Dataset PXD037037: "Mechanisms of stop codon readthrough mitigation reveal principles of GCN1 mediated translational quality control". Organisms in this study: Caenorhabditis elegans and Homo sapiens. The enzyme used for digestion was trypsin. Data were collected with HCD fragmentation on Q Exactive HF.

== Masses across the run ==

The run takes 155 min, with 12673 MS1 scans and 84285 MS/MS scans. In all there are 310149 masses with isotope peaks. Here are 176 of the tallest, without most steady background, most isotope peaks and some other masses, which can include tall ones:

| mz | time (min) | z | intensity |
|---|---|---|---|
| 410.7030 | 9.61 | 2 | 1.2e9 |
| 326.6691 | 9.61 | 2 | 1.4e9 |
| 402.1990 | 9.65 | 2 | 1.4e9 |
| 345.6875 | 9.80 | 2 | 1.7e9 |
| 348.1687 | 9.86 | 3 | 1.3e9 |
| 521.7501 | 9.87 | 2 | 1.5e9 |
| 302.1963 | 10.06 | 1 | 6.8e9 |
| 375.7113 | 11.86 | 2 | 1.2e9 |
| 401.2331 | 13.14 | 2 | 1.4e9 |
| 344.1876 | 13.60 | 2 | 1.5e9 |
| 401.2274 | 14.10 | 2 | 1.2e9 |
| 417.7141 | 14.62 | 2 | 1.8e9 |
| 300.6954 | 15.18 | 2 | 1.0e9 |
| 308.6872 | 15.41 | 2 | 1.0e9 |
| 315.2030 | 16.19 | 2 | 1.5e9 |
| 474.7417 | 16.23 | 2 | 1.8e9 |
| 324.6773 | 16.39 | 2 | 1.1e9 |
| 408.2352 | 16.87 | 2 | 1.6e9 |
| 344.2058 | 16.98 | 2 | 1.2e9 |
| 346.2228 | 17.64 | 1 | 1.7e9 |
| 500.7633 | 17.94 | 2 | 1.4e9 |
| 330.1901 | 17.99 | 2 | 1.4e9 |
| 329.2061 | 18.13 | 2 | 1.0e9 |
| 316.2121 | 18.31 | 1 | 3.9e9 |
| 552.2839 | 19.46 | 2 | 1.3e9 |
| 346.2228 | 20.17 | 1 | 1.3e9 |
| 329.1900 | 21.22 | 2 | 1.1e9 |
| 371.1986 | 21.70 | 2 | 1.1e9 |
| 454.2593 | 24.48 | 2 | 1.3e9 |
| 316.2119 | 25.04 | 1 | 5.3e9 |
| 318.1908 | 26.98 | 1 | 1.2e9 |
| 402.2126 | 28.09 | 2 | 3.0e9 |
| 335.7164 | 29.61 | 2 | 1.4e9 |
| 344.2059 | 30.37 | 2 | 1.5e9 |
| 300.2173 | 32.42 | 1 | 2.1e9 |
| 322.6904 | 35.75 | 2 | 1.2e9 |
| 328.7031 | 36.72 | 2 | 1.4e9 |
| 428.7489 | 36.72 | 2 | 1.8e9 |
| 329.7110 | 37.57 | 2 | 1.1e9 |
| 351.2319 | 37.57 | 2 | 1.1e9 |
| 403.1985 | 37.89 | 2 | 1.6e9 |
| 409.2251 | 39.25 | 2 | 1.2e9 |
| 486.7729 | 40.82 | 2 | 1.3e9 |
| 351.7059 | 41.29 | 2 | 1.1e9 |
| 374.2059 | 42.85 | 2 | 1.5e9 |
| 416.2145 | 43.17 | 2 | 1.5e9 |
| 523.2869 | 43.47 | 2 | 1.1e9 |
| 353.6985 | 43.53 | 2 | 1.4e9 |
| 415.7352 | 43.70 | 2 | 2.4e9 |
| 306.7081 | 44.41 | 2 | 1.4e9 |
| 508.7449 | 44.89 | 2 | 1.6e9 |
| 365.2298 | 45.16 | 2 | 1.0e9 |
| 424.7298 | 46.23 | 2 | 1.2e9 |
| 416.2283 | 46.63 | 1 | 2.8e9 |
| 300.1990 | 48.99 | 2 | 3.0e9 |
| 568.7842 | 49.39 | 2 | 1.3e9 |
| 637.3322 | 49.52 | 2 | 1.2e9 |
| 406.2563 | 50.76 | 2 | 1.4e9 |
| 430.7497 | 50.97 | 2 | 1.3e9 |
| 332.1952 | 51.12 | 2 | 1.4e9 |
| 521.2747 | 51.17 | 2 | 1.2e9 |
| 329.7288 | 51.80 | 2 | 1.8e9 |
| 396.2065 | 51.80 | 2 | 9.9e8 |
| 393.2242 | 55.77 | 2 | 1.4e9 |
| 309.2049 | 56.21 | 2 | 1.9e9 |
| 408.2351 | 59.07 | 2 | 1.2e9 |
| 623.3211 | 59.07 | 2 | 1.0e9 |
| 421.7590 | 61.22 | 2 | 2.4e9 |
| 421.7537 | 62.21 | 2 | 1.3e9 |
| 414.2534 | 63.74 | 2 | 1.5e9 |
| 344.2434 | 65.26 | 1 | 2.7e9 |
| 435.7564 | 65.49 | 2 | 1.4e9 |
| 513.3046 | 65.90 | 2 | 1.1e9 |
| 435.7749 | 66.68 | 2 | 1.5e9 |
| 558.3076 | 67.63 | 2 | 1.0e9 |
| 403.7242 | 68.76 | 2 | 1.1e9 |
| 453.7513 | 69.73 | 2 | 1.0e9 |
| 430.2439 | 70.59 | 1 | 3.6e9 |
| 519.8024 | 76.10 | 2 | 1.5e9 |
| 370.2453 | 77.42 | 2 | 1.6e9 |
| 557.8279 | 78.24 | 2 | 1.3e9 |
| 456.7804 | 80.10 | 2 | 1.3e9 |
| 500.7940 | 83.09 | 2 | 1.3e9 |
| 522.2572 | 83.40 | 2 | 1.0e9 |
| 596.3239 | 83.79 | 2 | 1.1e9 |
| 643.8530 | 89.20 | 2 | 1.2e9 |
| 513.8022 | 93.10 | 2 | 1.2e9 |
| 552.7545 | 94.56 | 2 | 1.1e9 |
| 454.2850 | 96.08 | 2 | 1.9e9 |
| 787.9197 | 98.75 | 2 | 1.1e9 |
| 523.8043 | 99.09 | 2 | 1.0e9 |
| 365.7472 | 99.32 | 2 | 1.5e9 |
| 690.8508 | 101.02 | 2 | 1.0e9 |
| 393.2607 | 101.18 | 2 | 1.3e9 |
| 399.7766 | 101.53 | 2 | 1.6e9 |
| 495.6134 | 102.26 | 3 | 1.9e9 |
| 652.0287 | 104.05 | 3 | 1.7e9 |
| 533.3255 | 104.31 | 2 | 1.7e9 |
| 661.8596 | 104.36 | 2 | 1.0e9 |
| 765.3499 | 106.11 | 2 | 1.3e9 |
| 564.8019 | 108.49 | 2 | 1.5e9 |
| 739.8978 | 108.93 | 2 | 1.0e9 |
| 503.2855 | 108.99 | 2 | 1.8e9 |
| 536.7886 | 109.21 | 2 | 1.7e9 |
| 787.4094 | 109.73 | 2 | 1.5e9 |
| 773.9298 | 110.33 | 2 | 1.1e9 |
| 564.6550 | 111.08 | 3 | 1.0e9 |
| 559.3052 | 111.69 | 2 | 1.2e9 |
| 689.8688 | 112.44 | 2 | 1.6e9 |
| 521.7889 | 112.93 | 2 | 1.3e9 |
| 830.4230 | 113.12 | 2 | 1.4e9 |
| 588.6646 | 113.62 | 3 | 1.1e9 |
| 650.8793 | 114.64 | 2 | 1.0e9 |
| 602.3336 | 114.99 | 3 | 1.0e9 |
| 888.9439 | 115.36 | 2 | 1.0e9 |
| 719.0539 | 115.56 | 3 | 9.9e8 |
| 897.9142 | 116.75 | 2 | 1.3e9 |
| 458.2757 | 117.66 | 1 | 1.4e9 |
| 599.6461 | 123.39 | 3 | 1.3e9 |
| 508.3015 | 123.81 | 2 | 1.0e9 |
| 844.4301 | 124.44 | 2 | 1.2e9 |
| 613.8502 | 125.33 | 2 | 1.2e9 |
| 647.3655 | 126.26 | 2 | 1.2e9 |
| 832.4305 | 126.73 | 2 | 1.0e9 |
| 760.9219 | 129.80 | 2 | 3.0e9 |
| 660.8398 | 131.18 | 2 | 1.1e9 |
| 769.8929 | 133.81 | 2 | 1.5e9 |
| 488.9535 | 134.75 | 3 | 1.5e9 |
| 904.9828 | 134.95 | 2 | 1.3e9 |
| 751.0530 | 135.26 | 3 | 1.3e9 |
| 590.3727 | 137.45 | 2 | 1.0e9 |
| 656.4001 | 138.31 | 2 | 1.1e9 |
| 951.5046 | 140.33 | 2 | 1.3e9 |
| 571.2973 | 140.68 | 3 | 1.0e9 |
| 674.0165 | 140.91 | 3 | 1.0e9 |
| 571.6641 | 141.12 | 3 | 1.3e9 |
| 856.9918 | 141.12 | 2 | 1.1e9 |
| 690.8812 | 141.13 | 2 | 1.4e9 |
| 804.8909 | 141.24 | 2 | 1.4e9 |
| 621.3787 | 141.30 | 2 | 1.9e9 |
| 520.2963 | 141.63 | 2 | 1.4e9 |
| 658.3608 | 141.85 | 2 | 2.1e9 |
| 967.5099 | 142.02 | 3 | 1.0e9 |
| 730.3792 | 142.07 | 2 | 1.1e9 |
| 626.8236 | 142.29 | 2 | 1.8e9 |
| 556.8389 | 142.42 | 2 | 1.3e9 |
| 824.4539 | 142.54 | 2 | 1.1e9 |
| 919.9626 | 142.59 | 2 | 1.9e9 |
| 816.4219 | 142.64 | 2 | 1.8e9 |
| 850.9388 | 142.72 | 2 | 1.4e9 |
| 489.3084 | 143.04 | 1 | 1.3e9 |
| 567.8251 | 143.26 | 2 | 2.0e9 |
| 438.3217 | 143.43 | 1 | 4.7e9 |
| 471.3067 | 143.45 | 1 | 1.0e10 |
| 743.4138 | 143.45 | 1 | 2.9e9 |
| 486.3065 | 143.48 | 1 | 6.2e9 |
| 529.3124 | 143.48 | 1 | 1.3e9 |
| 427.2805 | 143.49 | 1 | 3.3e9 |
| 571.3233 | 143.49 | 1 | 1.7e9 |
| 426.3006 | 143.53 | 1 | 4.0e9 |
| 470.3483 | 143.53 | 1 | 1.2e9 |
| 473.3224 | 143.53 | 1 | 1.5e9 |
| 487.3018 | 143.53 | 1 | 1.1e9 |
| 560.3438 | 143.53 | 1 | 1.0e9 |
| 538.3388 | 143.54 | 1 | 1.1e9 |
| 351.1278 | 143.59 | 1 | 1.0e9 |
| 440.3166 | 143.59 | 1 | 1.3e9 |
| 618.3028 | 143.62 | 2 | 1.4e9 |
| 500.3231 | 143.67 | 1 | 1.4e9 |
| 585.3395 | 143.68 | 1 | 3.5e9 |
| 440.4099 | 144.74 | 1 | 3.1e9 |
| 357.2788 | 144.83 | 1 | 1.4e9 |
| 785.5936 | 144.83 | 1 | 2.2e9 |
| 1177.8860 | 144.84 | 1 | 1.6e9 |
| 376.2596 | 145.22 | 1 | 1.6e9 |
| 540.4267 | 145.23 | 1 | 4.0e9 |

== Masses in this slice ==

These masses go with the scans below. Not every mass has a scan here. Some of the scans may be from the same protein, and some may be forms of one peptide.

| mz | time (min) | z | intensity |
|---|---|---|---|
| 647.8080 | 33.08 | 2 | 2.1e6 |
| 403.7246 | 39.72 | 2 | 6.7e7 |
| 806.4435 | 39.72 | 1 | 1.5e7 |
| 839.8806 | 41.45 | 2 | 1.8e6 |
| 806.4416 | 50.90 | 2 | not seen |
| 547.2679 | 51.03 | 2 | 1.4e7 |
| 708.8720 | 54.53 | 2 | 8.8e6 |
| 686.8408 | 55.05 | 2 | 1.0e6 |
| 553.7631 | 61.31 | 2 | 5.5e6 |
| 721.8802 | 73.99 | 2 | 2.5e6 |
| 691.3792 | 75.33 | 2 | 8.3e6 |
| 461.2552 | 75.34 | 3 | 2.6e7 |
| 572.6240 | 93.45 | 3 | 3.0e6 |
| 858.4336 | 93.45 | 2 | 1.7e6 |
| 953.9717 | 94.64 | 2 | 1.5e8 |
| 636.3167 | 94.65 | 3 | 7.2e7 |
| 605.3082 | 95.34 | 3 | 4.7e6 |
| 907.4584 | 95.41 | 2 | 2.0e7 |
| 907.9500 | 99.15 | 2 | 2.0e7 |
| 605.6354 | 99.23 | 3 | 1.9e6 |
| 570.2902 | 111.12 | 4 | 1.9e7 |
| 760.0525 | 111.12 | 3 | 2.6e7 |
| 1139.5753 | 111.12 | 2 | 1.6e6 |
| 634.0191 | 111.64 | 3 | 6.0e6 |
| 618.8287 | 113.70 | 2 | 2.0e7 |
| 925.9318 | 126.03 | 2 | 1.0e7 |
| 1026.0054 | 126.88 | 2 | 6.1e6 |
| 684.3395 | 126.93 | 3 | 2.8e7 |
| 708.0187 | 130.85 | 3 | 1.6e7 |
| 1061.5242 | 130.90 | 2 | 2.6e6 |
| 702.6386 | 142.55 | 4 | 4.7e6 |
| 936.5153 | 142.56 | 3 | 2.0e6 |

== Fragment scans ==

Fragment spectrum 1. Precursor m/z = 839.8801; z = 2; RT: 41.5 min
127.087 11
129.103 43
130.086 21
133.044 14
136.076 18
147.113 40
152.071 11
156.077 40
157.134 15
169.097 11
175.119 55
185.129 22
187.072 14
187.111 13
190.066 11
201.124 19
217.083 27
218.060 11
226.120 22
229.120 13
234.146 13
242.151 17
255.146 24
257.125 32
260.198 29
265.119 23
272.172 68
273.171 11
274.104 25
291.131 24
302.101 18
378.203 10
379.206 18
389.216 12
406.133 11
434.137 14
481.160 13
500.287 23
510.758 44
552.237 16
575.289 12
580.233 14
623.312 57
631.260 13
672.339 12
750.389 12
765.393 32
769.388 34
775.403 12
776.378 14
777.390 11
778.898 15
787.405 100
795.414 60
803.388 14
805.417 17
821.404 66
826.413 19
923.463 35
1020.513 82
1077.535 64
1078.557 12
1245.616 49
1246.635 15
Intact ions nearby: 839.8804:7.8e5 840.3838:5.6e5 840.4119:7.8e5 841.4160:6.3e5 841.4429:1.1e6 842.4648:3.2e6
Potential peptides:
  SEGC[Carbamidomethyl]PAGPPGPPGEGGQK - confident, 99%
Assignments: 147.113 is y1 +K; 389.216 is y4 +GGQ; 672.339 is y7 +PGE; 769.388 is y8 +P; 826.413 is y9 +G; 923.463 is y10 +P; 1020.513 is y11 +P; 510.758 is y11++; 1077.535 is y12 +G; 1245.616 is y14 +PA; 623.312 is y14++; 217.083 is b2 +SE; 274.104 is b3 +G; 434.137 is b4 +C[Carbamidomethyl]; 129.103 is y1-H2O; 130.086 is y1-NH3; 226.120 is int. PAG; 133.044 is imm(C(cam))

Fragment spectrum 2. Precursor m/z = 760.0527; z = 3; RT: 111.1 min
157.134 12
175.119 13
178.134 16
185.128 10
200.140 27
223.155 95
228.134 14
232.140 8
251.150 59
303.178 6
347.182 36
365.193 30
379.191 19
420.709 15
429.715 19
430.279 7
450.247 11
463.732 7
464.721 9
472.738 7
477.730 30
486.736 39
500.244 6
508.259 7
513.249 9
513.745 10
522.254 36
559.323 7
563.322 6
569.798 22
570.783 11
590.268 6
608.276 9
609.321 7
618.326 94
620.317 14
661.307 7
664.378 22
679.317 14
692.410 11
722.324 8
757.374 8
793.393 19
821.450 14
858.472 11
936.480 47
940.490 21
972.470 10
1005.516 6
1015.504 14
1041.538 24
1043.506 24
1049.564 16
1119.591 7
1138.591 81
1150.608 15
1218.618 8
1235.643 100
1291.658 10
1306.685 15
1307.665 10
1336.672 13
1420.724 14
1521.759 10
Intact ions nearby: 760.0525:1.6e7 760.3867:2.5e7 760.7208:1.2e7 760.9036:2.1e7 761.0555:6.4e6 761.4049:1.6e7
Potential peptides:
  HINPTGHTNAPPTFETLFGAR - confident, 99%
Assignments: 175.119 is y1 +R; 303.178 is y3 +GA; 450.247 is y4 +F; 664.378 is y6 +TL; 940.490 is y8 +FE; 1041.538 is y9 +T; 1138.591 is y10 +P; 569.798 is y10++; 1235.643 is y11 +P; 618.326 is y11++; 1306.685 is y12 +A; 1420.724 is y13 +N; 1521.759 is y14 +T; 251.150 is b2 +HI; 365.193 is b3 +N; 620.317 is b6 +PTG; 757.374 is b7 +H; 379.191 is b7++; 429.715 is b8++ +T; 972.470 is b9 +N; 486.736 is b9++; 1043.506 is b10 +A; 522.254 is b10++; 570.783 is b11++ +P; 1218.618 is y11-NH3; 609.321 is y11-H2O++; 347.182 is b3-H2O; 420.709 is b8-H2O++; 477.730 is b9-H2O++; 513.249 is b10-H2O++; 513.745 is b10-NH3++; 223.155 is a2; 1015.504 is a10; 200.140 is int. IN-CO; 228.134 is int. IN; 608.276 is int. PTGHTN

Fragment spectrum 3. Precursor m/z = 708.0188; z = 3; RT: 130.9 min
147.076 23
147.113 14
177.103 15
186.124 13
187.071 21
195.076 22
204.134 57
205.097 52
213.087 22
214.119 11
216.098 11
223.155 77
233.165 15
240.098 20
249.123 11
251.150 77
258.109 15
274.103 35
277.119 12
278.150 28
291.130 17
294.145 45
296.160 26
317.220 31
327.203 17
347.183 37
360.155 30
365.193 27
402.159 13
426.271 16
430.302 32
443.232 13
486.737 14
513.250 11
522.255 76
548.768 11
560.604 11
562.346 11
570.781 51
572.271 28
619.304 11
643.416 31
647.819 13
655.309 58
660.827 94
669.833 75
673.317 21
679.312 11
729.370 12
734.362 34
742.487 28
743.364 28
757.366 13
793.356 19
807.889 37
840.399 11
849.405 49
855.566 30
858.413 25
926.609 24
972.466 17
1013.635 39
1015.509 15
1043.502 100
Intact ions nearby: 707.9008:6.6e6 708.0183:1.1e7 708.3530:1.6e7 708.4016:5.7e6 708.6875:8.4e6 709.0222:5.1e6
Relative to scan 2, the neutral mass is about 156.10 Da lighter. The peaks in common include scan 2's b2, b3, b9, b9++, b10, b10++ and b11++. Shifted by that mass: scan 2's y3 to 147.076 (y2 here), y4 to 294.145 (y3 here).
Potential peptides:
  HINPTGHTNAPPTFETLFGA - confident, 99%
Assignments: 147.076 is y2 +GA; 294.145 is y3 +F; 251.150 is b2 +HI; 365.193 is b3 +N; 858.413 is b8; 972.466 is b9 +N; 486.737 is b9++; 1043.502 is b10 +A; 522.255 is b10++; 570.781 is b11++ +P; 619.304 is b12++ +P; 669.833 is b13++ +T; 743.364 is b14++ +F; 807.889 is b15++ +E; 347.183 is b3-H2O; 513.250 is b10-H2O++; 660.827 is b13-H2O++; 734.362 is b14-H2O++; 849.405 is b16-H2O++; 223.155 is a2; 1015.509 is a10; 177.103 is int. FG-CO; 205.097 is int. FG; 216.098 is int. TN; 249.123 is int. TF; 277.119 is int. FE; 278.150 is int. PPT-H2O; 296.160 is int. PPT; 443.232 is int. PPTF; 572.271 is int. PPTFE; 673.317 is int. PPTFET

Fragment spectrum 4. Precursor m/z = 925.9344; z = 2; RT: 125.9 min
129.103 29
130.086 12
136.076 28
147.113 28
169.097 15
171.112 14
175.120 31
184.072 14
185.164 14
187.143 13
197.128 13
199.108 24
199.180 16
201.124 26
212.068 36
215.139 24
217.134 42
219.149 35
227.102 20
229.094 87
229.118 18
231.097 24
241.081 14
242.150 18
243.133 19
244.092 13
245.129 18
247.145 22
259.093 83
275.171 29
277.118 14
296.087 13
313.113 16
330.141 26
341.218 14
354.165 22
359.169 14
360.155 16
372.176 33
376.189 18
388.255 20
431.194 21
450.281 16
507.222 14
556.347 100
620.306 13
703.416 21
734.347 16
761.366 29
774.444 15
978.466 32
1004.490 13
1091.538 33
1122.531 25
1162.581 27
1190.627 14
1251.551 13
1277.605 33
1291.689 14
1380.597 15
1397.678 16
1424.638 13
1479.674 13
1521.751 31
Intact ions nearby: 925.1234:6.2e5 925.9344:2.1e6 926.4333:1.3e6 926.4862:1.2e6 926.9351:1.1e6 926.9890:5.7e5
Potential peptides:
  EEIVEEGSPFNLNDMK - confident, 99%
Assignments: 147.113 is y1 +K; 507.222 is y4 +NDM; 620.306 is y5 +L; 734.347 is y6 +N; 978.466 is y8 +PF; 1122.531 is y10 +GS; 1251.551 is y11 +E; 1380.597 is y12 +E; 1479.674 is y13 +V; 259.093 is b2 +EE; 372.176 is b3 +I; 129.103 is y1-H2O; 130.086 is y1-NH3; 241.081 is b2-H2O; 354.165 is b3-H2O; 231.097 is a2; 359.169 is int. PFN

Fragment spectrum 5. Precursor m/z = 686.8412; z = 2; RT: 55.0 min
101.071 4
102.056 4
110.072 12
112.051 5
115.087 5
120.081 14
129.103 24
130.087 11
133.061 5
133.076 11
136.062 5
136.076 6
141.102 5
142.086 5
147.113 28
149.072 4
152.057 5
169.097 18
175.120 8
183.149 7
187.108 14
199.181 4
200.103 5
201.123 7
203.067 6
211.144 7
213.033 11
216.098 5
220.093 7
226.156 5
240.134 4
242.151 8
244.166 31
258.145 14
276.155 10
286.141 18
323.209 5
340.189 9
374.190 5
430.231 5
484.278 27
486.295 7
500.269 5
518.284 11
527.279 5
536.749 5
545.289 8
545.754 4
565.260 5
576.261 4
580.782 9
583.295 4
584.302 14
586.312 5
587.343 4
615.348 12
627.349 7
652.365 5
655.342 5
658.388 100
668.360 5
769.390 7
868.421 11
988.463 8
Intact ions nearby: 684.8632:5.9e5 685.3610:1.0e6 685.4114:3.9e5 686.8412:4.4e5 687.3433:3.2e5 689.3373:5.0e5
Potential peptides:
  DGLVPRDDVK[Carboxymethyl]SN - possible, 40%
  another sequence or form - possible, 60%
Assignments: 133.061 is y1 +N; 220.093 is y2 +S; 988.463 is y8; 286.141 is b3 +DGL; 868.421 is b8; 203.067 is y2-NH3; 258.145 is a3

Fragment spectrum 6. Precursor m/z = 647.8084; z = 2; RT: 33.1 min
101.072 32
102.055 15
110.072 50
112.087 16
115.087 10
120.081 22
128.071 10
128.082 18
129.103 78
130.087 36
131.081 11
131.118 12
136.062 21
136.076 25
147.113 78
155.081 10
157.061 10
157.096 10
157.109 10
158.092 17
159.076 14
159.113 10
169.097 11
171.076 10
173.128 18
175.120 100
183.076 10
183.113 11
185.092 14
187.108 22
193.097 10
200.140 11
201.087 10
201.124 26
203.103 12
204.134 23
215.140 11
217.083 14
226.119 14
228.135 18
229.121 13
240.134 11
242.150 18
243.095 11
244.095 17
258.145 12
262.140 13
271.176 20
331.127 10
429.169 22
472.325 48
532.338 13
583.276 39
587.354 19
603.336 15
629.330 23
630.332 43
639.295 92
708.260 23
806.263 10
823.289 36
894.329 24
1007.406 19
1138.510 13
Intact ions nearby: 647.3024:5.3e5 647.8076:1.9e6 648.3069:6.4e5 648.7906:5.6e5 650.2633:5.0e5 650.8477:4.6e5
Potential peptides:
  RM[Dioxidation]GESDDAILR - probable, 85%
  another sequence or form - unlikely, 15%
Assignments: 175.120 is y1 +R; 472.325 is y4 +AIL; 587.354 is y5 +D; 1138.510 is y10; 708.260 is b6; 823.289 is b7 +D; 894.329 is b8 +A; 1007.406 is b9 +I; 157.109 is y1-H2O; 158.092 is y1-NH3; 271.176 is y2-NH3; 806.263 is b7-NH3; 639.295 is prec-NH3++; 102.055 is imm(E); 112.087 is imm(R-NH3)

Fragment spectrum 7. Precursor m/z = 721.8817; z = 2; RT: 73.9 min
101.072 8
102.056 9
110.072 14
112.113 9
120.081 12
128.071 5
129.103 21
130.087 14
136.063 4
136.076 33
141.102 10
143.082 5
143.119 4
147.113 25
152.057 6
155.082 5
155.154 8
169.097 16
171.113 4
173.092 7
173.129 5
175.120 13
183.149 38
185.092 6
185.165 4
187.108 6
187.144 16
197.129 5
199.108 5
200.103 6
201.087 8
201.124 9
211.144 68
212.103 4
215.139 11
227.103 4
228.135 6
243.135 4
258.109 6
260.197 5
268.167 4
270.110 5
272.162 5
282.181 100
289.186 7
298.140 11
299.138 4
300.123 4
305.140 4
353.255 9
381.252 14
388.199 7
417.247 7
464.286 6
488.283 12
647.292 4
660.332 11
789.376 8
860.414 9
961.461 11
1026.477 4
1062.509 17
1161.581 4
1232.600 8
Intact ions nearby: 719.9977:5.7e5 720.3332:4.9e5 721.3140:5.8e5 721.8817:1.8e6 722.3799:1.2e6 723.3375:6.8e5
Potential peptides:
  [Delta:H(2)C(2)]-IAAVTTAEGDAQAAK - probable, 85%
  another sequence or form - unlikely, 15%
Assignments: 147.113 is y1 +K; 289.186 is y3 +AA; 417.247 is y4 +Q; 488.283 is y5 +A; 660.332 is y7 +GD; 789.376 is y8 +E; 860.414 is y9 +A; 961.461 is y10 +T; 1062.509 is y11 +T; 1161.581 is y12 +V; 211.144 is b2 +[Delta:H(2)C(2)]-IA; 282.181 is b3 +A; 381.252 is b4 +V; 129.103 is y1-H2O; 130.087 is y1-NH3; 201.124 is y2-NH3; 272.162 is y3-NH3; 464.286 is b5-H2O; 112.113 is a1; 183.149 is a2; 353.255 is a4; 143.082 is int. AA; 143.119 is int. AV-CO; 155.082 is int. TA-H2O; 171.113 is int. AV; 173.092 is int. TA; 200.103 is int. AQ; 201.087 is int. AE; 258.109 is int. AEG; 101.072 is imm(Q); 102.056 is imm(E)

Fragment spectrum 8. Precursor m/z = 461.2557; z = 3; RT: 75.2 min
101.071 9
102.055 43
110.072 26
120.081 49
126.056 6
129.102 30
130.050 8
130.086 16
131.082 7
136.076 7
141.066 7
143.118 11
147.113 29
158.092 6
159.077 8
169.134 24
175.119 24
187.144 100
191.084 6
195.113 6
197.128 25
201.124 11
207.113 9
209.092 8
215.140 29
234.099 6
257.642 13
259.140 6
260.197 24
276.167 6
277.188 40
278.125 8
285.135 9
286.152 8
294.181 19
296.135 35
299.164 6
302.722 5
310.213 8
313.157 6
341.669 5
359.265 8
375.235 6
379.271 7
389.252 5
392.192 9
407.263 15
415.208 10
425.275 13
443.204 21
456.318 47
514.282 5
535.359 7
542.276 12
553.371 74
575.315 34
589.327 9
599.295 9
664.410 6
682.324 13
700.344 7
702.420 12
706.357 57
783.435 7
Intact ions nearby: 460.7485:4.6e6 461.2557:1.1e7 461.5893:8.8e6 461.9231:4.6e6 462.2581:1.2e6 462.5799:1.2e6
Potential peptides:
  GTHFVGTEPPVLK - confident, 99%
Assignments: 147.113 is y1 +K; 260.197 is y2 +L; 359.265 is y3 +V; 456.318 is y4 +P; 553.371 is y5 +P; 277.188 is y5++; 159.077 is b2 +GT; 296.135 is b3 +H; 443.204 is b4 +F; 542.276 is b5 +V; 599.295 is b6 +G; 700.344 is b7 +T; 129.102 is y1-H2O; 130.086 is y1-NH3; 664.410 is y6-H2O; 141.066 is b2-H2O; 278.125 is b3-H2O; 682.324 is b7-H2O; 341.669 is b7-H2O++; 131.082 is a2; 415.208 is a4; 514.282 is a5; 169.134 is int. PV-CO; 195.113 is int. PP; 197.128 is int. PV; 285.135 is int. HF; 294.181 is int. PPV; 310.213 is int. PVL; 407.263 is int. PPVL; 102.055 is imm(E); 110.072 is imm(H); 120.081 is imm(F)

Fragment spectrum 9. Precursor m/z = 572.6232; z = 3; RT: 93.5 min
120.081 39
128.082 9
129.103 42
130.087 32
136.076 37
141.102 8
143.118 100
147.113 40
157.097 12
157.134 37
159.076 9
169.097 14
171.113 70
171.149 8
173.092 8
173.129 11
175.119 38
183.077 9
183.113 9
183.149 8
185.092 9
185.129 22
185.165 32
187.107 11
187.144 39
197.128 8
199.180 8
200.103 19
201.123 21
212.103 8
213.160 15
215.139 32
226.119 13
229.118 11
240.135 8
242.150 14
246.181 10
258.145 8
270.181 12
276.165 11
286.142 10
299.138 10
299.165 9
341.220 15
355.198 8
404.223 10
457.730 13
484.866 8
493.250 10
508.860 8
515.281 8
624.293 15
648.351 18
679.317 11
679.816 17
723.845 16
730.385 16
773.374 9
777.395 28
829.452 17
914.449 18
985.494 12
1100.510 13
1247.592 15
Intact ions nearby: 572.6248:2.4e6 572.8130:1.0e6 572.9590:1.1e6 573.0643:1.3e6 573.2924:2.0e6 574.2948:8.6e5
Potential peptides:
  AVVAQFDAHEMITQR - confident, 99%
Assignments: 175.119 is y1 +R; 404.223 is y3 +TQ; 648.351 is y5 +MI; 777.395 is y6 +E; 914.449 is y7 +H; 457.730 is y7++; 985.494 is y8 +A; 493.250 is y8++; 1100.510 is y9 +D; 1247.592 is y10 +F; 624.293 is y10++; 723.845 is y12++ +AQ; 773.374 is y13++ +V; 171.113 is b2 +AV; 270.181 is b3 +V; 341.220 is b4 +A; 679.317 is y11-H2O++; 679.816 is y11-NH3++; 143.118 is a2; 187.144 is int. IT-CO; 197.128 is int. IT-H2O; 200.103 is int. AQ; 215.139 is int. IT; 120.081 is imm(F)

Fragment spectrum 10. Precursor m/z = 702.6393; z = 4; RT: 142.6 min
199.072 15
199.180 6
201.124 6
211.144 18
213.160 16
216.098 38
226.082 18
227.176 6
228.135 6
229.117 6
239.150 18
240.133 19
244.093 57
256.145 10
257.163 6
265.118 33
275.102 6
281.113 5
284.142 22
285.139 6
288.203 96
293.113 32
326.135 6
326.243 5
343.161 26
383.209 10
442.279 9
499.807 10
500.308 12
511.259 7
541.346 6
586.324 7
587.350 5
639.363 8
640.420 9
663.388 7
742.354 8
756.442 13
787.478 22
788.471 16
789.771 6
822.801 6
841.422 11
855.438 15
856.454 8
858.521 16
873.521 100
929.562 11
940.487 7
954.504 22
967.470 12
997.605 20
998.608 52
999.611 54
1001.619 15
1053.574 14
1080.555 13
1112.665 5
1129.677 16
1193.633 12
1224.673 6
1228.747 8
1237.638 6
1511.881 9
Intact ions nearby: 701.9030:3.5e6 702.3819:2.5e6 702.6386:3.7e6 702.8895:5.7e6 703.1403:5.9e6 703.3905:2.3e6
Potential peptides:
  NEVVGEGTHFLIPWVQKPIIFDIR - probable, 90%
Assignments: 288.203 is y2 +IR; 663.388 is y5 +IFD; 873.521 is y7 +PI; 1001.619 is y8 +K; 1129.677 is y9 +Q; 1228.747 is y10 +V; 1511.881 is y12 +PW; 756.442 is y12++; 244.093 is b2 +NE; 343.161 is b3 +V; 1112.665 is y9-NH3; 1224.673 is y21-NH3++; 226.082 is b2-H2O; 326.135 is b3-NH3; 216.098 is a2; 383.209 is int. PWV; 586.324 is int. PIIFD; 639.363 is int. PWVQK

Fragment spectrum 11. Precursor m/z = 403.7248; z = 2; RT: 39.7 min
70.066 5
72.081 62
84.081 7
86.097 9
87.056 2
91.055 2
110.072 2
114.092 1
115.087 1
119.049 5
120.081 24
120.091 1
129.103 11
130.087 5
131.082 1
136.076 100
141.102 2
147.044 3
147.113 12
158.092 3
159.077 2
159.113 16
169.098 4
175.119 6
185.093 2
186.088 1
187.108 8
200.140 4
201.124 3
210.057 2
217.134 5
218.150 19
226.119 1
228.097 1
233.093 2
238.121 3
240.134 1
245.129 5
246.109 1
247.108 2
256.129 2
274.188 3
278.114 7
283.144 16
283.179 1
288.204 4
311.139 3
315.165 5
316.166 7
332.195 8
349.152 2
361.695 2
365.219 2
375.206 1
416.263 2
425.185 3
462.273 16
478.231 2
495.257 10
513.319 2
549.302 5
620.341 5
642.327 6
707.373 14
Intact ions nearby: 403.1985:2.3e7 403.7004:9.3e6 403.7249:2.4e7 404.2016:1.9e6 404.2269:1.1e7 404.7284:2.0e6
Potential peptides:
  VSASPFAK - confident, 99%
Assignments: 147.113 is y1 +K; 218.150 is y2 +A; 365.219 is y3 +F; 462.273 is y4 +P; 549.302 is y5 +S; 620.341 is y6 +A; 707.373 is y7 +S; 187.108 is b2 +VS; 129.103 is y1-H2O; 130.087 is y1-NH3; 200.140 is y2-H2O; 201.124 is y2-NH3; 169.098 is b2-H2O; 240.134 is b3-H2O; 642.327 is b7-H2O; 159.113 is a2; 131.082 is int. SA-CO; 159.077 is int. SA; 185.093 is int. SP; 217.134 is int. PF-CO; 228.097 is int. SAS-H2O; 238.121 is int. ASP-H2O; 245.129 is int. PF; 246.109 is int. SAS; 256.129 is int. ASP; 316.166 is int. PFA; 70.066 is imm(P); 72.081 is imm(V); 84.081 is imm(K-NH3); 120.081 is imm(F)

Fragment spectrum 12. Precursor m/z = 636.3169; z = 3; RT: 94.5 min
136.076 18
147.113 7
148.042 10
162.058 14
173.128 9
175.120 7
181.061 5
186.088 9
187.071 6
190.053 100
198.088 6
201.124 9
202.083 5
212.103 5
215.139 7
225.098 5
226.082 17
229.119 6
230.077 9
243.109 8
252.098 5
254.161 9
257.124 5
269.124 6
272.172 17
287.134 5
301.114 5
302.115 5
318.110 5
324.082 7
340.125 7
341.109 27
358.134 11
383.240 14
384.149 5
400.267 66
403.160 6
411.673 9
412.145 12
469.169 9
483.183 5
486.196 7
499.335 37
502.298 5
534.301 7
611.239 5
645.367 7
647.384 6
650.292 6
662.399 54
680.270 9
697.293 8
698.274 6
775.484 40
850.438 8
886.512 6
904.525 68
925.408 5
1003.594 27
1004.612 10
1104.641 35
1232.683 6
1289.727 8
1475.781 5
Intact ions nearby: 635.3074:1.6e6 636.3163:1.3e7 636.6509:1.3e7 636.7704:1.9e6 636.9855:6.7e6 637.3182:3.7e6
Potential peptides:
  [Acetyl]-M[Oxidation]QNDAGQTVELYVPRK - confident, 99%
Assignments: 147.113 is y1 +K; 400.267 is y3 +PR; 499.335 is y4 +V; 662.399 is y5 +Y; 775.484 is y6 +L; 904.525 is y7 +E; 1003.594 is y8 +V; 502.298 is y8++; 1104.641 is y9 +T; 1289.727 is y11 +GQ; 645.367 is y11++; 1475.781 is y13 +DA; 190.053 is b1 +[Acetyl]-M[Oxidation]; 318.110 is b2 +Q; 383.240 is y3-NH3; 886.512 is y7-H2O; 850.438 is y15-H2O++; 483.183 is b4-CH4SO; 611.239 is b6-CH4SO; 162.058 is a1; 173.128 is int. TV-CO; 186.088 is int. GQ; 187.071 is int. DA; 201.124 is int. TV; 202.083 is int. ND-CO; 229.119 is int. VE; 230.077 is int. ND; 243.109 is int. QN; 254.161 is int. PR; 257.124 is int. AGQ; 269.124 is int. GQT-H2O; 287.134 is int. GQT; 301.114 is int. NDA; 358.134 is int. QND; 136.076 is imm(Y)

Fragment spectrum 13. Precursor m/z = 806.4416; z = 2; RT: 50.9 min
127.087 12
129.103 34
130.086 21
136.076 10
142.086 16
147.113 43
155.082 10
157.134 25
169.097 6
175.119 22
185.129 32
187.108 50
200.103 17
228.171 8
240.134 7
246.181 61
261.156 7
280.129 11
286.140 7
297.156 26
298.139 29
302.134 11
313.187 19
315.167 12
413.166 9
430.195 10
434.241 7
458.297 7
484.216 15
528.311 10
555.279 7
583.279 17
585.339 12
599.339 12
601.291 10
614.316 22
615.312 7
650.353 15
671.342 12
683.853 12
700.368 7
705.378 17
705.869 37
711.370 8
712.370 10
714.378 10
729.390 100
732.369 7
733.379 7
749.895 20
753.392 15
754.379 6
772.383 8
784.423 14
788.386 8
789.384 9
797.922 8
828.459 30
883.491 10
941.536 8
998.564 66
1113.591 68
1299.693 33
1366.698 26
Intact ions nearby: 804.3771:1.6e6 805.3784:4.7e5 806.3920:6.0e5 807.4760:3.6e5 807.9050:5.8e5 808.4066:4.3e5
Potential peptides:
  LAQK[Carboxymethyl]DGLVPRDDVK - likely, 75%
  another sequence or form - unlikely, 25%
Assignments: 147.113 is y1 +K; 246.181 is y2 +V; 729.390 is y6; 828.459 is y7 +V; 941.536 is y8 +L; 998.564 is y9 +G; 1113.591 is y10 +D; 1299.693 is y11 +K[Carboxymethyl]; 650.353 is y11++; 714.378 is y12++ +Q; 749.895 is y13++ +A; 185.129 is b2 +LA; 313.187 is b3 +Q; 614.316 is b5 +K[Carboxymethyl]D; 671.342 is b6 +G; 784.423 is b7 +L; 883.491 is b8 +V; 1366.698 is b12; 683.853 is b12++; 129.103 is y1-H2O; 130.086 is y1-NH3; 228.171 is y2-H2O; 615.312 is y5-NH3; 712.370 is y6-NH3; 705.378 is y12-H2O++; 705.869 is y12-NH3++; 157.134 is a2; 797.922 is prec-NH3++; 200.103 is int. AQ; 286.140 is int. DGL; 302.134 is int. K[Carboxymethyl]D; 315.167 is int. QK[Carboxymethyl]; 430.195 is int. QK[Carboxymethyl]D; 484.216 is int. PRDD

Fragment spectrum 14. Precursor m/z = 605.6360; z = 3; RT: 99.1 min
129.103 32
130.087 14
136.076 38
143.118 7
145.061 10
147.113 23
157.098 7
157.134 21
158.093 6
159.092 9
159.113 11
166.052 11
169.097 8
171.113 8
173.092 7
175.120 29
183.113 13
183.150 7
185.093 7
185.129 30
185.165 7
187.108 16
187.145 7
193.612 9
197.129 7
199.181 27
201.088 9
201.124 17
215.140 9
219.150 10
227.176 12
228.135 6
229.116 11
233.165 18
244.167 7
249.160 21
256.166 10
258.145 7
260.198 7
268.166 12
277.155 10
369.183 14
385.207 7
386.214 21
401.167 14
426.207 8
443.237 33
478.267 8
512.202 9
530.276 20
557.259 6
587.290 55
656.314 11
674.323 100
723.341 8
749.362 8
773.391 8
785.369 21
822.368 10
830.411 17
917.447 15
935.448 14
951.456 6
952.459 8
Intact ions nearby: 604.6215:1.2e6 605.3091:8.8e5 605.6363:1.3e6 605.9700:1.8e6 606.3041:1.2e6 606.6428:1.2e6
Potential peptides:
  LAAEN[Deamidated]GLDLSGVSGSGPGGR - probable, 95%
Assignments: 175.120 is y1 +R; 386.214 is y4 +PGG; 193.612 is y4++; 443.237 is y5 +G; 587.290 is y7 +GS; 674.323 is y8 +S; 773.391 is y9 +V; 830.411 is y10 +G; 917.447 is y11 +S; 185.129 is b2 +LA; 256.166 is b3 +A; 385.207 is b4 +E; 557.259 is b6 +N[Deamidated]G; 785.369 is b8 +LD; 158.093 is y1-NH3; 426.207 is y5-NH3; 656.314 is y8-H2O; 157.134 is a2; 129.103 is int. GV-CO; 143.118 is int. GL-CO; 145.061 is int. SG; 157.098 is int. GV; 159.113 is int. VS-CO; 169.097 is int. VS-H2O; 171.113 is int. GL; 173.092 is int. AE-CO; 183.113 is int. LS-H2O; 187.108 is int. VS; 201.088 is int. AE; 201.124 is int. LS; 258.145 is int. LSG; 401.167 is int. N[Deamidated]GLD

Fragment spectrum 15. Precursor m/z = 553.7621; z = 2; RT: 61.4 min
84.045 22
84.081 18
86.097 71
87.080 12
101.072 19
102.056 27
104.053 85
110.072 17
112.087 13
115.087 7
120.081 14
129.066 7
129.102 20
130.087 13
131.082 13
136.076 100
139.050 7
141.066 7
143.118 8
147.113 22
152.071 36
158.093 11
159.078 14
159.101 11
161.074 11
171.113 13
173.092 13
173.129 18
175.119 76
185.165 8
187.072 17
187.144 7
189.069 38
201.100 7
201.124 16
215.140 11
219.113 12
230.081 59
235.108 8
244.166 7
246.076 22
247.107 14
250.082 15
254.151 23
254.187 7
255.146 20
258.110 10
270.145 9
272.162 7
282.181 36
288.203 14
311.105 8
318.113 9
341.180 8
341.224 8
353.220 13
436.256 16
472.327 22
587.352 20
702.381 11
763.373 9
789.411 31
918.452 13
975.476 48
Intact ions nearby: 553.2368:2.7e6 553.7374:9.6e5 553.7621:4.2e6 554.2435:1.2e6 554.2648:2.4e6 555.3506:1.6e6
Relative to scan 6, this peptide measures about 188.09 Da lighter. The peaks in common include scan 6's y1, y4 and y5.
Potential peptides:
  MGESDDAILR - confident, 99%
Assignments: 175.119 is y1 +R; 288.203 is y2 +L; 472.327 is y4 +AI; 587.352 is y5 +D; 702.381 is y6 +D; 789.411 is y7 +S; 918.452 is y8 +E; 975.476 is y9 +G; 189.069 is b2 +MG; 318.113 is b3 +E; 158.093 is y1-NH3; 161.074 is a2; 84.045 is imm(E-H2O); 86.097 is imm(L/I); 102.056 is imm(E); 104.053 is imm(M); 112.087 is imm(R-NH3)

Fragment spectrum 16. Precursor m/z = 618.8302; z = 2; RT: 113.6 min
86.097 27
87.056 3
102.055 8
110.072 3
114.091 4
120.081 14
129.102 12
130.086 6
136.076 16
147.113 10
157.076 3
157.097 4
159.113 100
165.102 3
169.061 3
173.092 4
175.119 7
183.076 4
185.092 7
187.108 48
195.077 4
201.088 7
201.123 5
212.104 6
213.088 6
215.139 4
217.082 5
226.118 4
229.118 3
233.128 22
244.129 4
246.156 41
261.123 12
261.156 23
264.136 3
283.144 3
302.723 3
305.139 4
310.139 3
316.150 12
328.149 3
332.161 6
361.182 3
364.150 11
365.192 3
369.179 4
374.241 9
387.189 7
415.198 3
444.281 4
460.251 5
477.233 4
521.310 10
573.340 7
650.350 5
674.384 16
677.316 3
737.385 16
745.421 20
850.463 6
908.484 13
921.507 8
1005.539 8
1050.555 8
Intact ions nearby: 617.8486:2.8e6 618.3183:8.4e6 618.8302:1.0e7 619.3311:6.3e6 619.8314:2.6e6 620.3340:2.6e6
Potential peptides:
  SVEALSEFINK - confident, 99%
Assignments: 147.113 is y1 +K; 261.156 is y2 +N; 374.241 is y3 +I; 521.310 is y4 +F; 650.350 is y5 +E; 737.385 is y6 +S; 850.463 is y7 +L; 921.507 is y8 +A; 1050.555 is y9 +E; 187.108 is b2 +SV; 316.150 is b3 +E; 387.189 is b4 +A; 129.102 is y1-H2O; 130.086 is y1-NH3; 244.129 is y2-NH3; 369.179 is b4-H2O; 159.113 is a2; 173.092 is int. EA-CO; 183.076 is int. EA-H2O; 201.088 is int. EA; 201.123 is int. LS; 217.082 is int. SE; 229.118 is int. VE; 364.150 is int. SEF; 477.233 is int. LSEF; 86.097 is imm(L/I); 87.056 is imm(N); 102.055 is imm(E); 120.081 is imm(F)

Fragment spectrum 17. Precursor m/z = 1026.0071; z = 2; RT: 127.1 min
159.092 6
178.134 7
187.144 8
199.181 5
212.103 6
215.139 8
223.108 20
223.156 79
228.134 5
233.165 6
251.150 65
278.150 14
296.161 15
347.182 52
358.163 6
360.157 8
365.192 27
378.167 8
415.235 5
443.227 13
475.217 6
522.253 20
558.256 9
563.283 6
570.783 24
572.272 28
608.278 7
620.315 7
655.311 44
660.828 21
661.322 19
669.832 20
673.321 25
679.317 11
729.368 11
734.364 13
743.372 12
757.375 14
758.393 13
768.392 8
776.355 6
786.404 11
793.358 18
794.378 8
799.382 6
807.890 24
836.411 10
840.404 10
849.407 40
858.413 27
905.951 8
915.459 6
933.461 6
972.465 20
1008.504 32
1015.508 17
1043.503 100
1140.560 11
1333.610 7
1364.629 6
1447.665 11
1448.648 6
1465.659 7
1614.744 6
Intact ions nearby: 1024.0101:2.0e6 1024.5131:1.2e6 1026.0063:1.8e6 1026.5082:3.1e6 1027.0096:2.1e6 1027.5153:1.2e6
Relative to scan 3, this peptide measures about 71.03 Da lighter. Shared peaks include that scan's b8, b9, b10, b10++, b11++, b13++, b14++ and b15++. Moved by the same mass: that scan's y3 to 223.108 (y2 here).
Potential peptides:
  HINPTGHTNAPPTFETLFG - confident, 99%
Assignments: 223.108 is y2 +FG; 1008.504 is y9; 251.150 is b2 +HI; 365.192 is b3 +N; 563.283 is b5 +PT; 620.315 is b6 +G; 757.375 is b7 +H; 858.413 is b8 +T; 972.465 is b9 +N; 1043.503 is b10 +A; 522.253 is b10++; 1140.560 is b11 +P; 570.783 is b11++; 669.832 is b13++ +PT; 743.372 is b14++ +F; 1614.744 is b15 +E; 807.890 is b15++; 347.182 is b3-H2O; 840.404 is b8-H2O; 660.828 is b13-H2O++; 661.322 is b13-NH3++; 734.364 is b14-H2O++; 799.382 is b15-NH3++; 849.407 is b16-H2O++; 905.951 is b17-H2O++; 223.156 is a2; 1015.508 is a10; 187.144 is int. TL-CO; 212.103 is int. NP; 215.139 is int. TL; 228.134 is int. IN; 278.150 is int. PPT-H2O; 296.161 is int. PPT; 360.157 is int. TFE-H2O; 378.167 is int. TFE; 443.227 is int. PPTF; 475.217 is int. PTFE; 572.272 is int. PPTFE; 608.278 is int. PTGHTN; 673.321 is int. PPTFET

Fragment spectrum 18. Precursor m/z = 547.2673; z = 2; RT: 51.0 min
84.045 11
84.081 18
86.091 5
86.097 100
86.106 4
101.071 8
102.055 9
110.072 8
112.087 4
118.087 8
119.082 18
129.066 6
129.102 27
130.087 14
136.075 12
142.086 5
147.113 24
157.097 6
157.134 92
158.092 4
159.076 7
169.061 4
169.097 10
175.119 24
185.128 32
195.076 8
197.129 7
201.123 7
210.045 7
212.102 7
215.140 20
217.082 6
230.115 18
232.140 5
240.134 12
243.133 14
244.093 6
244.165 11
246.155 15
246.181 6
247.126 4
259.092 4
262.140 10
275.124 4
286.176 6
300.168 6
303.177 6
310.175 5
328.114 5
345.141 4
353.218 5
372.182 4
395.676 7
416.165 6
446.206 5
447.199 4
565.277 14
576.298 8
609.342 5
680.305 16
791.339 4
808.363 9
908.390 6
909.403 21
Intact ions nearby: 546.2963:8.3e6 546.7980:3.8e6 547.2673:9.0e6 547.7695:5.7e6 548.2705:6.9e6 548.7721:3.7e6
Potential peptides:
  AITQDTW[Dioxidation]AR - probable, 90%
Assignments: 175.119 is y1 +R; 246.155 is y2 +A; 565.277 is y4 +TW[Dioxidation]; 680.305 is y5 +D; 808.363 is y6 +Q; 909.403 is y7 +T; 185.128 is b2 +AI; 286.176 is b3 +T; 158.092 is y1-NH3; 447.199 is y3-NH3; 791.339 is y6-NH3; 395.676 is y6-H2O++; 446.206 is y7-H2O++; 157.134 is a2; 197.129 is int. IT-H2O; 212.102 is int. TQ-H2O; 215.140 is int. IT; 217.082 is int. DT; 230.115 is int. TQ; 244.093 is int. QD; 345.141 is int. TQD; 84.045 is imm(Q-NH3); 86.097 is imm(L/I); 101.071 is imm(Q); 112.087 is imm(R-NH3)

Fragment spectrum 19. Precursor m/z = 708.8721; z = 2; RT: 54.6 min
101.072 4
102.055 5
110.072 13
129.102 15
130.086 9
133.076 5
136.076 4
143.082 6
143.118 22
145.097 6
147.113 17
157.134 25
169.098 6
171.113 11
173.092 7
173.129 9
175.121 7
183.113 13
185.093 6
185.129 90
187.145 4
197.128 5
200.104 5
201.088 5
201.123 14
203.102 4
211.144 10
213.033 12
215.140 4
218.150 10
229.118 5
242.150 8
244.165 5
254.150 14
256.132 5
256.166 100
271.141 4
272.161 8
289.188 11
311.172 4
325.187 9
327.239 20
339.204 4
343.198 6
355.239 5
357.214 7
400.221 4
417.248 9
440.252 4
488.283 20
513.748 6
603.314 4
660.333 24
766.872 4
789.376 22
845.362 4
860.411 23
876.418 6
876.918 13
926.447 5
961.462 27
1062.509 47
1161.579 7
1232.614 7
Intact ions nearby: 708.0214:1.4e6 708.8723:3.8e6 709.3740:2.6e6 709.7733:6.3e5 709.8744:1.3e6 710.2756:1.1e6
Against scan 7, the neutral mass is about 26.02 Da lighter. Shared peaks include that scan's y4, y5, y7, y8, y9, y10, y11 and y12. Shifted by that mass: that scan's b2 to 185.129, b3 to 256.166, b4 to 355.239.
Potential peptides:
  IAAVTTAEGDAQAAK - confident, 99%
Assignments: 147.113 is y1 +K; 218.150 is y2 +A; 289.188 is y3 +A; 417.248 is y4 +Q; 488.283 is y5 +A; 603.314 is y6 +D; 660.333 is y7 +G; 789.376 is y8 +E; 860.411 is y9 +A; 961.462 is y10 +T; 1062.509 is y11 +T; 1161.579 is y12 +V; 1232.614 is y13 +A; 185.129 is b2 +IA; 256.166 is b3 +A; 355.239 is b4 +V; 129.102 is y1-H2O; 130.086 is y1-NH3; 201.123 is y2-NH3; 272.161 is y3-NH3; 400.221 is y4-NH3; 157.134 is a2; 327.239 is a4; 143.082 is int. AA; 143.118 is int. AV-CO; 145.097 is int. TA-CO; 171.113 is int. AV; 173.092 is int. TA; 185.093 is int. TT-H2O; 200.104 is int. AQ; 201.088 is int. AE; 203.102 is int. TT; 242.150 is int. AAV; 271.141 is int. AQA; 343.198 is int. AAVT; 101.072 is imm(Q); 102.055 is imm(E)

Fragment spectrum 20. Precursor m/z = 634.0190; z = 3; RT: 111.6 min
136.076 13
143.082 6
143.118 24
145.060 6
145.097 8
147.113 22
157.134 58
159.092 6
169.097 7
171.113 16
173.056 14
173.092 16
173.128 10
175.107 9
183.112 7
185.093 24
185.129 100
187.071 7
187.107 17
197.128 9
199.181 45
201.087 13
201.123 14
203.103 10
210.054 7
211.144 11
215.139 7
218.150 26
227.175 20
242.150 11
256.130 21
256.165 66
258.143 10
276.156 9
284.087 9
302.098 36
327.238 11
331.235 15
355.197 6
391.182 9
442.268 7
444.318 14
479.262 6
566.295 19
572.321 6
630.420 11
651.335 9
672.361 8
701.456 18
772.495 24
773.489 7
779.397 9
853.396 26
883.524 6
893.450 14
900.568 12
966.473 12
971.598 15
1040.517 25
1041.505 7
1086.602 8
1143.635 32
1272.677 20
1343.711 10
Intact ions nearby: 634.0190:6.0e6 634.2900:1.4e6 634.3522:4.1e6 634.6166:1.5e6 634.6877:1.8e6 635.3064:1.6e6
Compared with scan 19, this peptide measures about 483.31 Da heavier. Recurring here: scan 19's b2, b3, y1 and y2. Shifted by that mass: scan 19's y3 to 772.495 (y7 here), y5 to 971.598 (y9 here), y7 to 1143.635 (y11 here), y8 to 1272.677 (y12 here), y9 to 1343.711 (y13 here).
Potential peptides:
  IAAVTTAEGDAQAAK[Carboxymethyl]LLAK - likely, 75%
  another sequence or form - unlikely, 25%
Assignments: 147.113 is y1 +K; 218.150 is y2 +A; 331.235 is y3 +L; 444.318 is y4 +L; 630.420 is y5 +K[Carboxymethyl]; 701.456 is y6 +A; 772.495 is y7 +A; 971.598 is y9 +AQ; 1143.635 is y11 +GD; 572.321 is y11++; 1272.677 is y12 +E; 1343.711 is y13 +A; 672.361 is y13++; 185.129 is b2 +IA; 256.165 is b3 +A; 201.123 is y2-NH3; 883.524 is y8-NH3; 442.268 is y8-NH3++; 157.134 is a2; 143.082 is int. AA; 143.118 is int. AV-CO; 145.060 is int. GD-CO; 145.097 is int. TA-CO; 171.113 is int. AV; 173.056 is int. GD; 173.092 is int. TA; 175.107 is int. TT-CO; 185.093 is int. TT-H2O; 187.071 is int. EG; 199.181 is int. LL-CO; 201.087 is int. AE; 203.103 is int. TT; 227.175 is int. LL; 242.150 is int. AAV; 258.143 is int. AK[Carboxymethyl]; 284.087 is int. EGD-H2O; 302.098 is int. EGD

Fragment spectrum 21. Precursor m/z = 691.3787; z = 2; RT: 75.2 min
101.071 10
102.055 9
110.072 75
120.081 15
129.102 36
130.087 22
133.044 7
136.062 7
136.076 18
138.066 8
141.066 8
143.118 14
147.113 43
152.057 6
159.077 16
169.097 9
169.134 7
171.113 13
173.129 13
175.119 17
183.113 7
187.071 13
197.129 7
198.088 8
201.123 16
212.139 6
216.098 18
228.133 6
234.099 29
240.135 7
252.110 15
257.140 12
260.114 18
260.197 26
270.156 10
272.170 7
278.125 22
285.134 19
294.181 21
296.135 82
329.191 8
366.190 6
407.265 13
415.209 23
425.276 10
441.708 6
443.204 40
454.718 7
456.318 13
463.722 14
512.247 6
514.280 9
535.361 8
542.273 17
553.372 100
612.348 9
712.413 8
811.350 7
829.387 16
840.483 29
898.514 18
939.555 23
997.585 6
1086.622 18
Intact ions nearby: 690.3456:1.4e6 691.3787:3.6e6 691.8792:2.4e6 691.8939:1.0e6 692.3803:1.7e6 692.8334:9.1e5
The same neutral mass as scan 8, in a different charge state and at about the same time. Shared peaks include that scan's b2, b3, b4, b5, y1, y2, y4 and y5.
Potential peptides:
  GTHFVGTEPPVLK - confident, 99%
Assignments: 147.113 is y1 +K; 260.197 is y2 +L; 456.318 is y4 +PV; 553.372 is y5 +P; 840.483 is y8 +GTE; 939.555 is y9 +V; 1086.622 is y10 +F; 612.348 is y11++ +H; 159.077 is b2 +GT; 296.135 is b3 +H; 443.204 is b4 +F; 542.273 is b5 +V; 829.387 is b8 +GTE; 463.722 is b9++ +P; 512.247 is b10++ +P; 129.102 is y1-H2O; 130.087 is y1-NH3; 141.066 is b2-H2O; 278.125 is b3-H2O; 454.718 is b9-H2O++; 415.209 is a4; 514.280 is a5; 169.134 is int. PV-CO; 197.129 is int. PV; 257.140 is int. HF-CO; 285.134 is int. HF; 294.181 is int. PPV; 407.265 is int. PPVL; 102.055 is imm(E); 110.072 is imm(H); 120.081 is imm(F)

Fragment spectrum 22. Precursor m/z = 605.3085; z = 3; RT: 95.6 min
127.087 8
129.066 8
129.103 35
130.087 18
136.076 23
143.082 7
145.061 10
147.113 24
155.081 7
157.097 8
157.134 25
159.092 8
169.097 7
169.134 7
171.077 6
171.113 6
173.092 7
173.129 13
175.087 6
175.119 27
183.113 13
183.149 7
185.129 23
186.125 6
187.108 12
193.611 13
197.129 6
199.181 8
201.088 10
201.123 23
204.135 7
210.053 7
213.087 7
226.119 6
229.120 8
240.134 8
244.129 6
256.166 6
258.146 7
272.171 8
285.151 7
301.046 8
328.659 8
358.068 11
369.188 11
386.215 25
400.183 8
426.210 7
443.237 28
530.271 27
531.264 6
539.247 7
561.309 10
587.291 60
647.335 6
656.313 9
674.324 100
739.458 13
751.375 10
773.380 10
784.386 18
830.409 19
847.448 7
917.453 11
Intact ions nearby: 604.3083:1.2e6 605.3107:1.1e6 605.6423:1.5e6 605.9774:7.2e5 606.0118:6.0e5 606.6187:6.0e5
Against scan 14, the neutral mass is about 0.98 Da lighter. The peaks in common include scan 14's y1, y4, y4++, y5, y7, y8, y10 and y11. Shifted by that mass: that scan's b8 to 784.386.
Potential peptides:
  LAAENGLDLSGVSGSGPGGR - confident, 99%
Assignments: 175.119 is y1 +R; 386.215 is y4 +PGG; 193.611 is y4++; 443.237 is y5 +G; 530.271 is y6 +S; 587.291 is y7 +G; 674.324 is y8 +S; 830.409 is y10 +GV; 917.453 is y11 +S; 185.129 is b2 +LA; 256.166 is b3 +A; 784.386 is b8; 369.188 is y4-NH3; 426.210 is y5-NH3; 656.313 is y8-H2O; 328.659 is y8-H2O++; 539.247 is b6-NH3; 157.134 is a2; 127.087 is int. GP-CO; 129.103 is int. GV-CO; 143.082 is int. AA; 145.061 is int. SG; 155.081 is int. GP; 157.097 is int. GV; 169.097 is int. VS-H2O; 171.113 is int. GL; 173.092 is int. AE-CO; 173.129 is int. LS-CO; 183.113 is int. LS-H2O; 187.108 is int. VS; 201.088 is int. AE; 201.123 is int. LS; 226.119 is int. SGV-H2O; 229.120 is int. LD; 240.134 is int. LSG-H2O; 244.129 is int. SGV; 258.146 is int. LSG; 400.183 is int. NGLD

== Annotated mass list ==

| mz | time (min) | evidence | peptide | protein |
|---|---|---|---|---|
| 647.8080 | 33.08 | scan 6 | RM[Dioxidation]GESDDAILR | rps-21 |
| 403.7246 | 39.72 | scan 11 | VSASPFAK | dlat-1 |
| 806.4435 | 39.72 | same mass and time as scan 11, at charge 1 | VSASPFAK | dlat-1 |
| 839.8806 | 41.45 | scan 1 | SEGC[Carbamidomethyl]PAGPPGPPGEGGQK | col-19 |
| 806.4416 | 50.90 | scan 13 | LAQK[Carboxymethyl]DGLVPRDDVK (uncertain) | rps-21, if the peptide is right |
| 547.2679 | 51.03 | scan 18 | AITQDTW[Dioxidation]AR | col-19 |
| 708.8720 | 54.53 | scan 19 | IAAVTTAEGDAQAAK | phb-1 |
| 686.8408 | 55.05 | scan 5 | DGLVPRDDVK[Carboxymethyl]SN (only a guess) | rps-21, if the peptide is right |
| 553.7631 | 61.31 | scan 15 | MGESDDAILR | rps-21 |
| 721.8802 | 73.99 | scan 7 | [Delta:H(2)C(2)]-IAAVTTAEGDAQAAK | phb-1 |
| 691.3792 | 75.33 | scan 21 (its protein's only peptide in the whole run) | GTHFVGTEPPVLK | cisd-3.1 (rests on one peptide) |
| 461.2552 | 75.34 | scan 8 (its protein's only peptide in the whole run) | GTHFVGTEPPVLK | cisd-3.1 (rests on one peptide) |
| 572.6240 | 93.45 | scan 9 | AVVAQFDAHEMITQR | phb-1 |
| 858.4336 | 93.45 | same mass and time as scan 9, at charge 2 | AVVAQFDAHEMITQR | phb-1 |
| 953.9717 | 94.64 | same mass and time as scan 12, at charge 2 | [Acetyl]-M[Oxidation]QNDAGQTVELYVPRK | rps-21 |
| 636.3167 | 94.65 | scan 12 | [Acetyl]-M[Oxidation]QNDAGQTVELYVPRK | rps-21 |
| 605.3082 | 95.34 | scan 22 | LAAENGLDLSGVSGSGPGGR | dlat-1 |
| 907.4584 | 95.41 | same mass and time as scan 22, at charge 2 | LAAENGLDLSGVSGSGPGGR | dlat-1 |
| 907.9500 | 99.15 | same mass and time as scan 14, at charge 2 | LAAEN[Deamidated]GLDLSGVSGSGPGGR | dlat-1 |
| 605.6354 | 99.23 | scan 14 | LAAEN[Deamidated]GLDLSGVSGSGPGGR | dlat-1 |
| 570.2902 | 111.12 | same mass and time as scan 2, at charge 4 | HINPTGHTNAPPTFETLFGAR | col-19 |
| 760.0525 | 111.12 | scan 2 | HINPTGHTNAPPTFETLFGAR | col-19 |
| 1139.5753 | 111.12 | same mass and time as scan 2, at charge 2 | HINPTGHTNAPPTFETLFGAR | col-19 |
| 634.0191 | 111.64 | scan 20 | IAAVTTAEGDAQAAK[Carboxymethyl]LLAK (uncertain) | phb-1, if the peptide is right |
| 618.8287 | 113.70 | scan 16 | SVEALSEFINK | erp-44.1 |
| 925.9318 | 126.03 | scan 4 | EEIVEEGSPFNLNDMK | Ulp1 protease family, C-terminal catalytic domain containing protein (Q75MI6) |
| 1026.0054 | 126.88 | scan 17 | HINPTGHTNAPPTFETLFG | col-19 |
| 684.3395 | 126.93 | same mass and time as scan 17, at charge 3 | HINPTGHTNAPPTFETLFG | col-19 |
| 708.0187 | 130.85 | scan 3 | HINPTGHTNAPPTFETLFGA | col-19 |
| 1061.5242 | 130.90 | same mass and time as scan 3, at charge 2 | HINPTGHTNAPPTFETLFGA | col-19 |
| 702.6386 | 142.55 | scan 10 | NEVVGEGTHFLIPWVQKPIIFDIR | phb-1 |
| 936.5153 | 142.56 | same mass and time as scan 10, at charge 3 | NEVVGEGTHFLIPWVQKPIIFDIR | phb-1 |

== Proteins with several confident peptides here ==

- Scans 1, 2, 3, 17 and 18: 5 peptides of Cuticle collagen 19 (col-19, P18835). These scans cover residues 46-54, 59-79 and 95-112 of its 289 residues.
- Scans 6, 12 and 15: 3 peptides of Small ribosomal subunit protein eS21 (rps-21, P49197). These scans cover residues 1-16 and 62-72 of its 88 residues. Scans 5 and 13 may belong here too.
- Scans 7, 9, 10 and 19: 3 peptides of Mitochondrial prohibitin complex protein 1 (phb-1, Q9BKU4). These scans cover residues 50-73, 132-146 and 211-225 of its 275 residues. Scan 20 may belong here too.
- Scans 11, 14 and 22: 2 peptides of Dihydrolipoyllysine-residue acetyltransferase component of pyruvate dehydrogenase complex, mitochondrial (dlat-1, Q19749). These scans cover residues 220-227 and 229-248 of its 507 residues.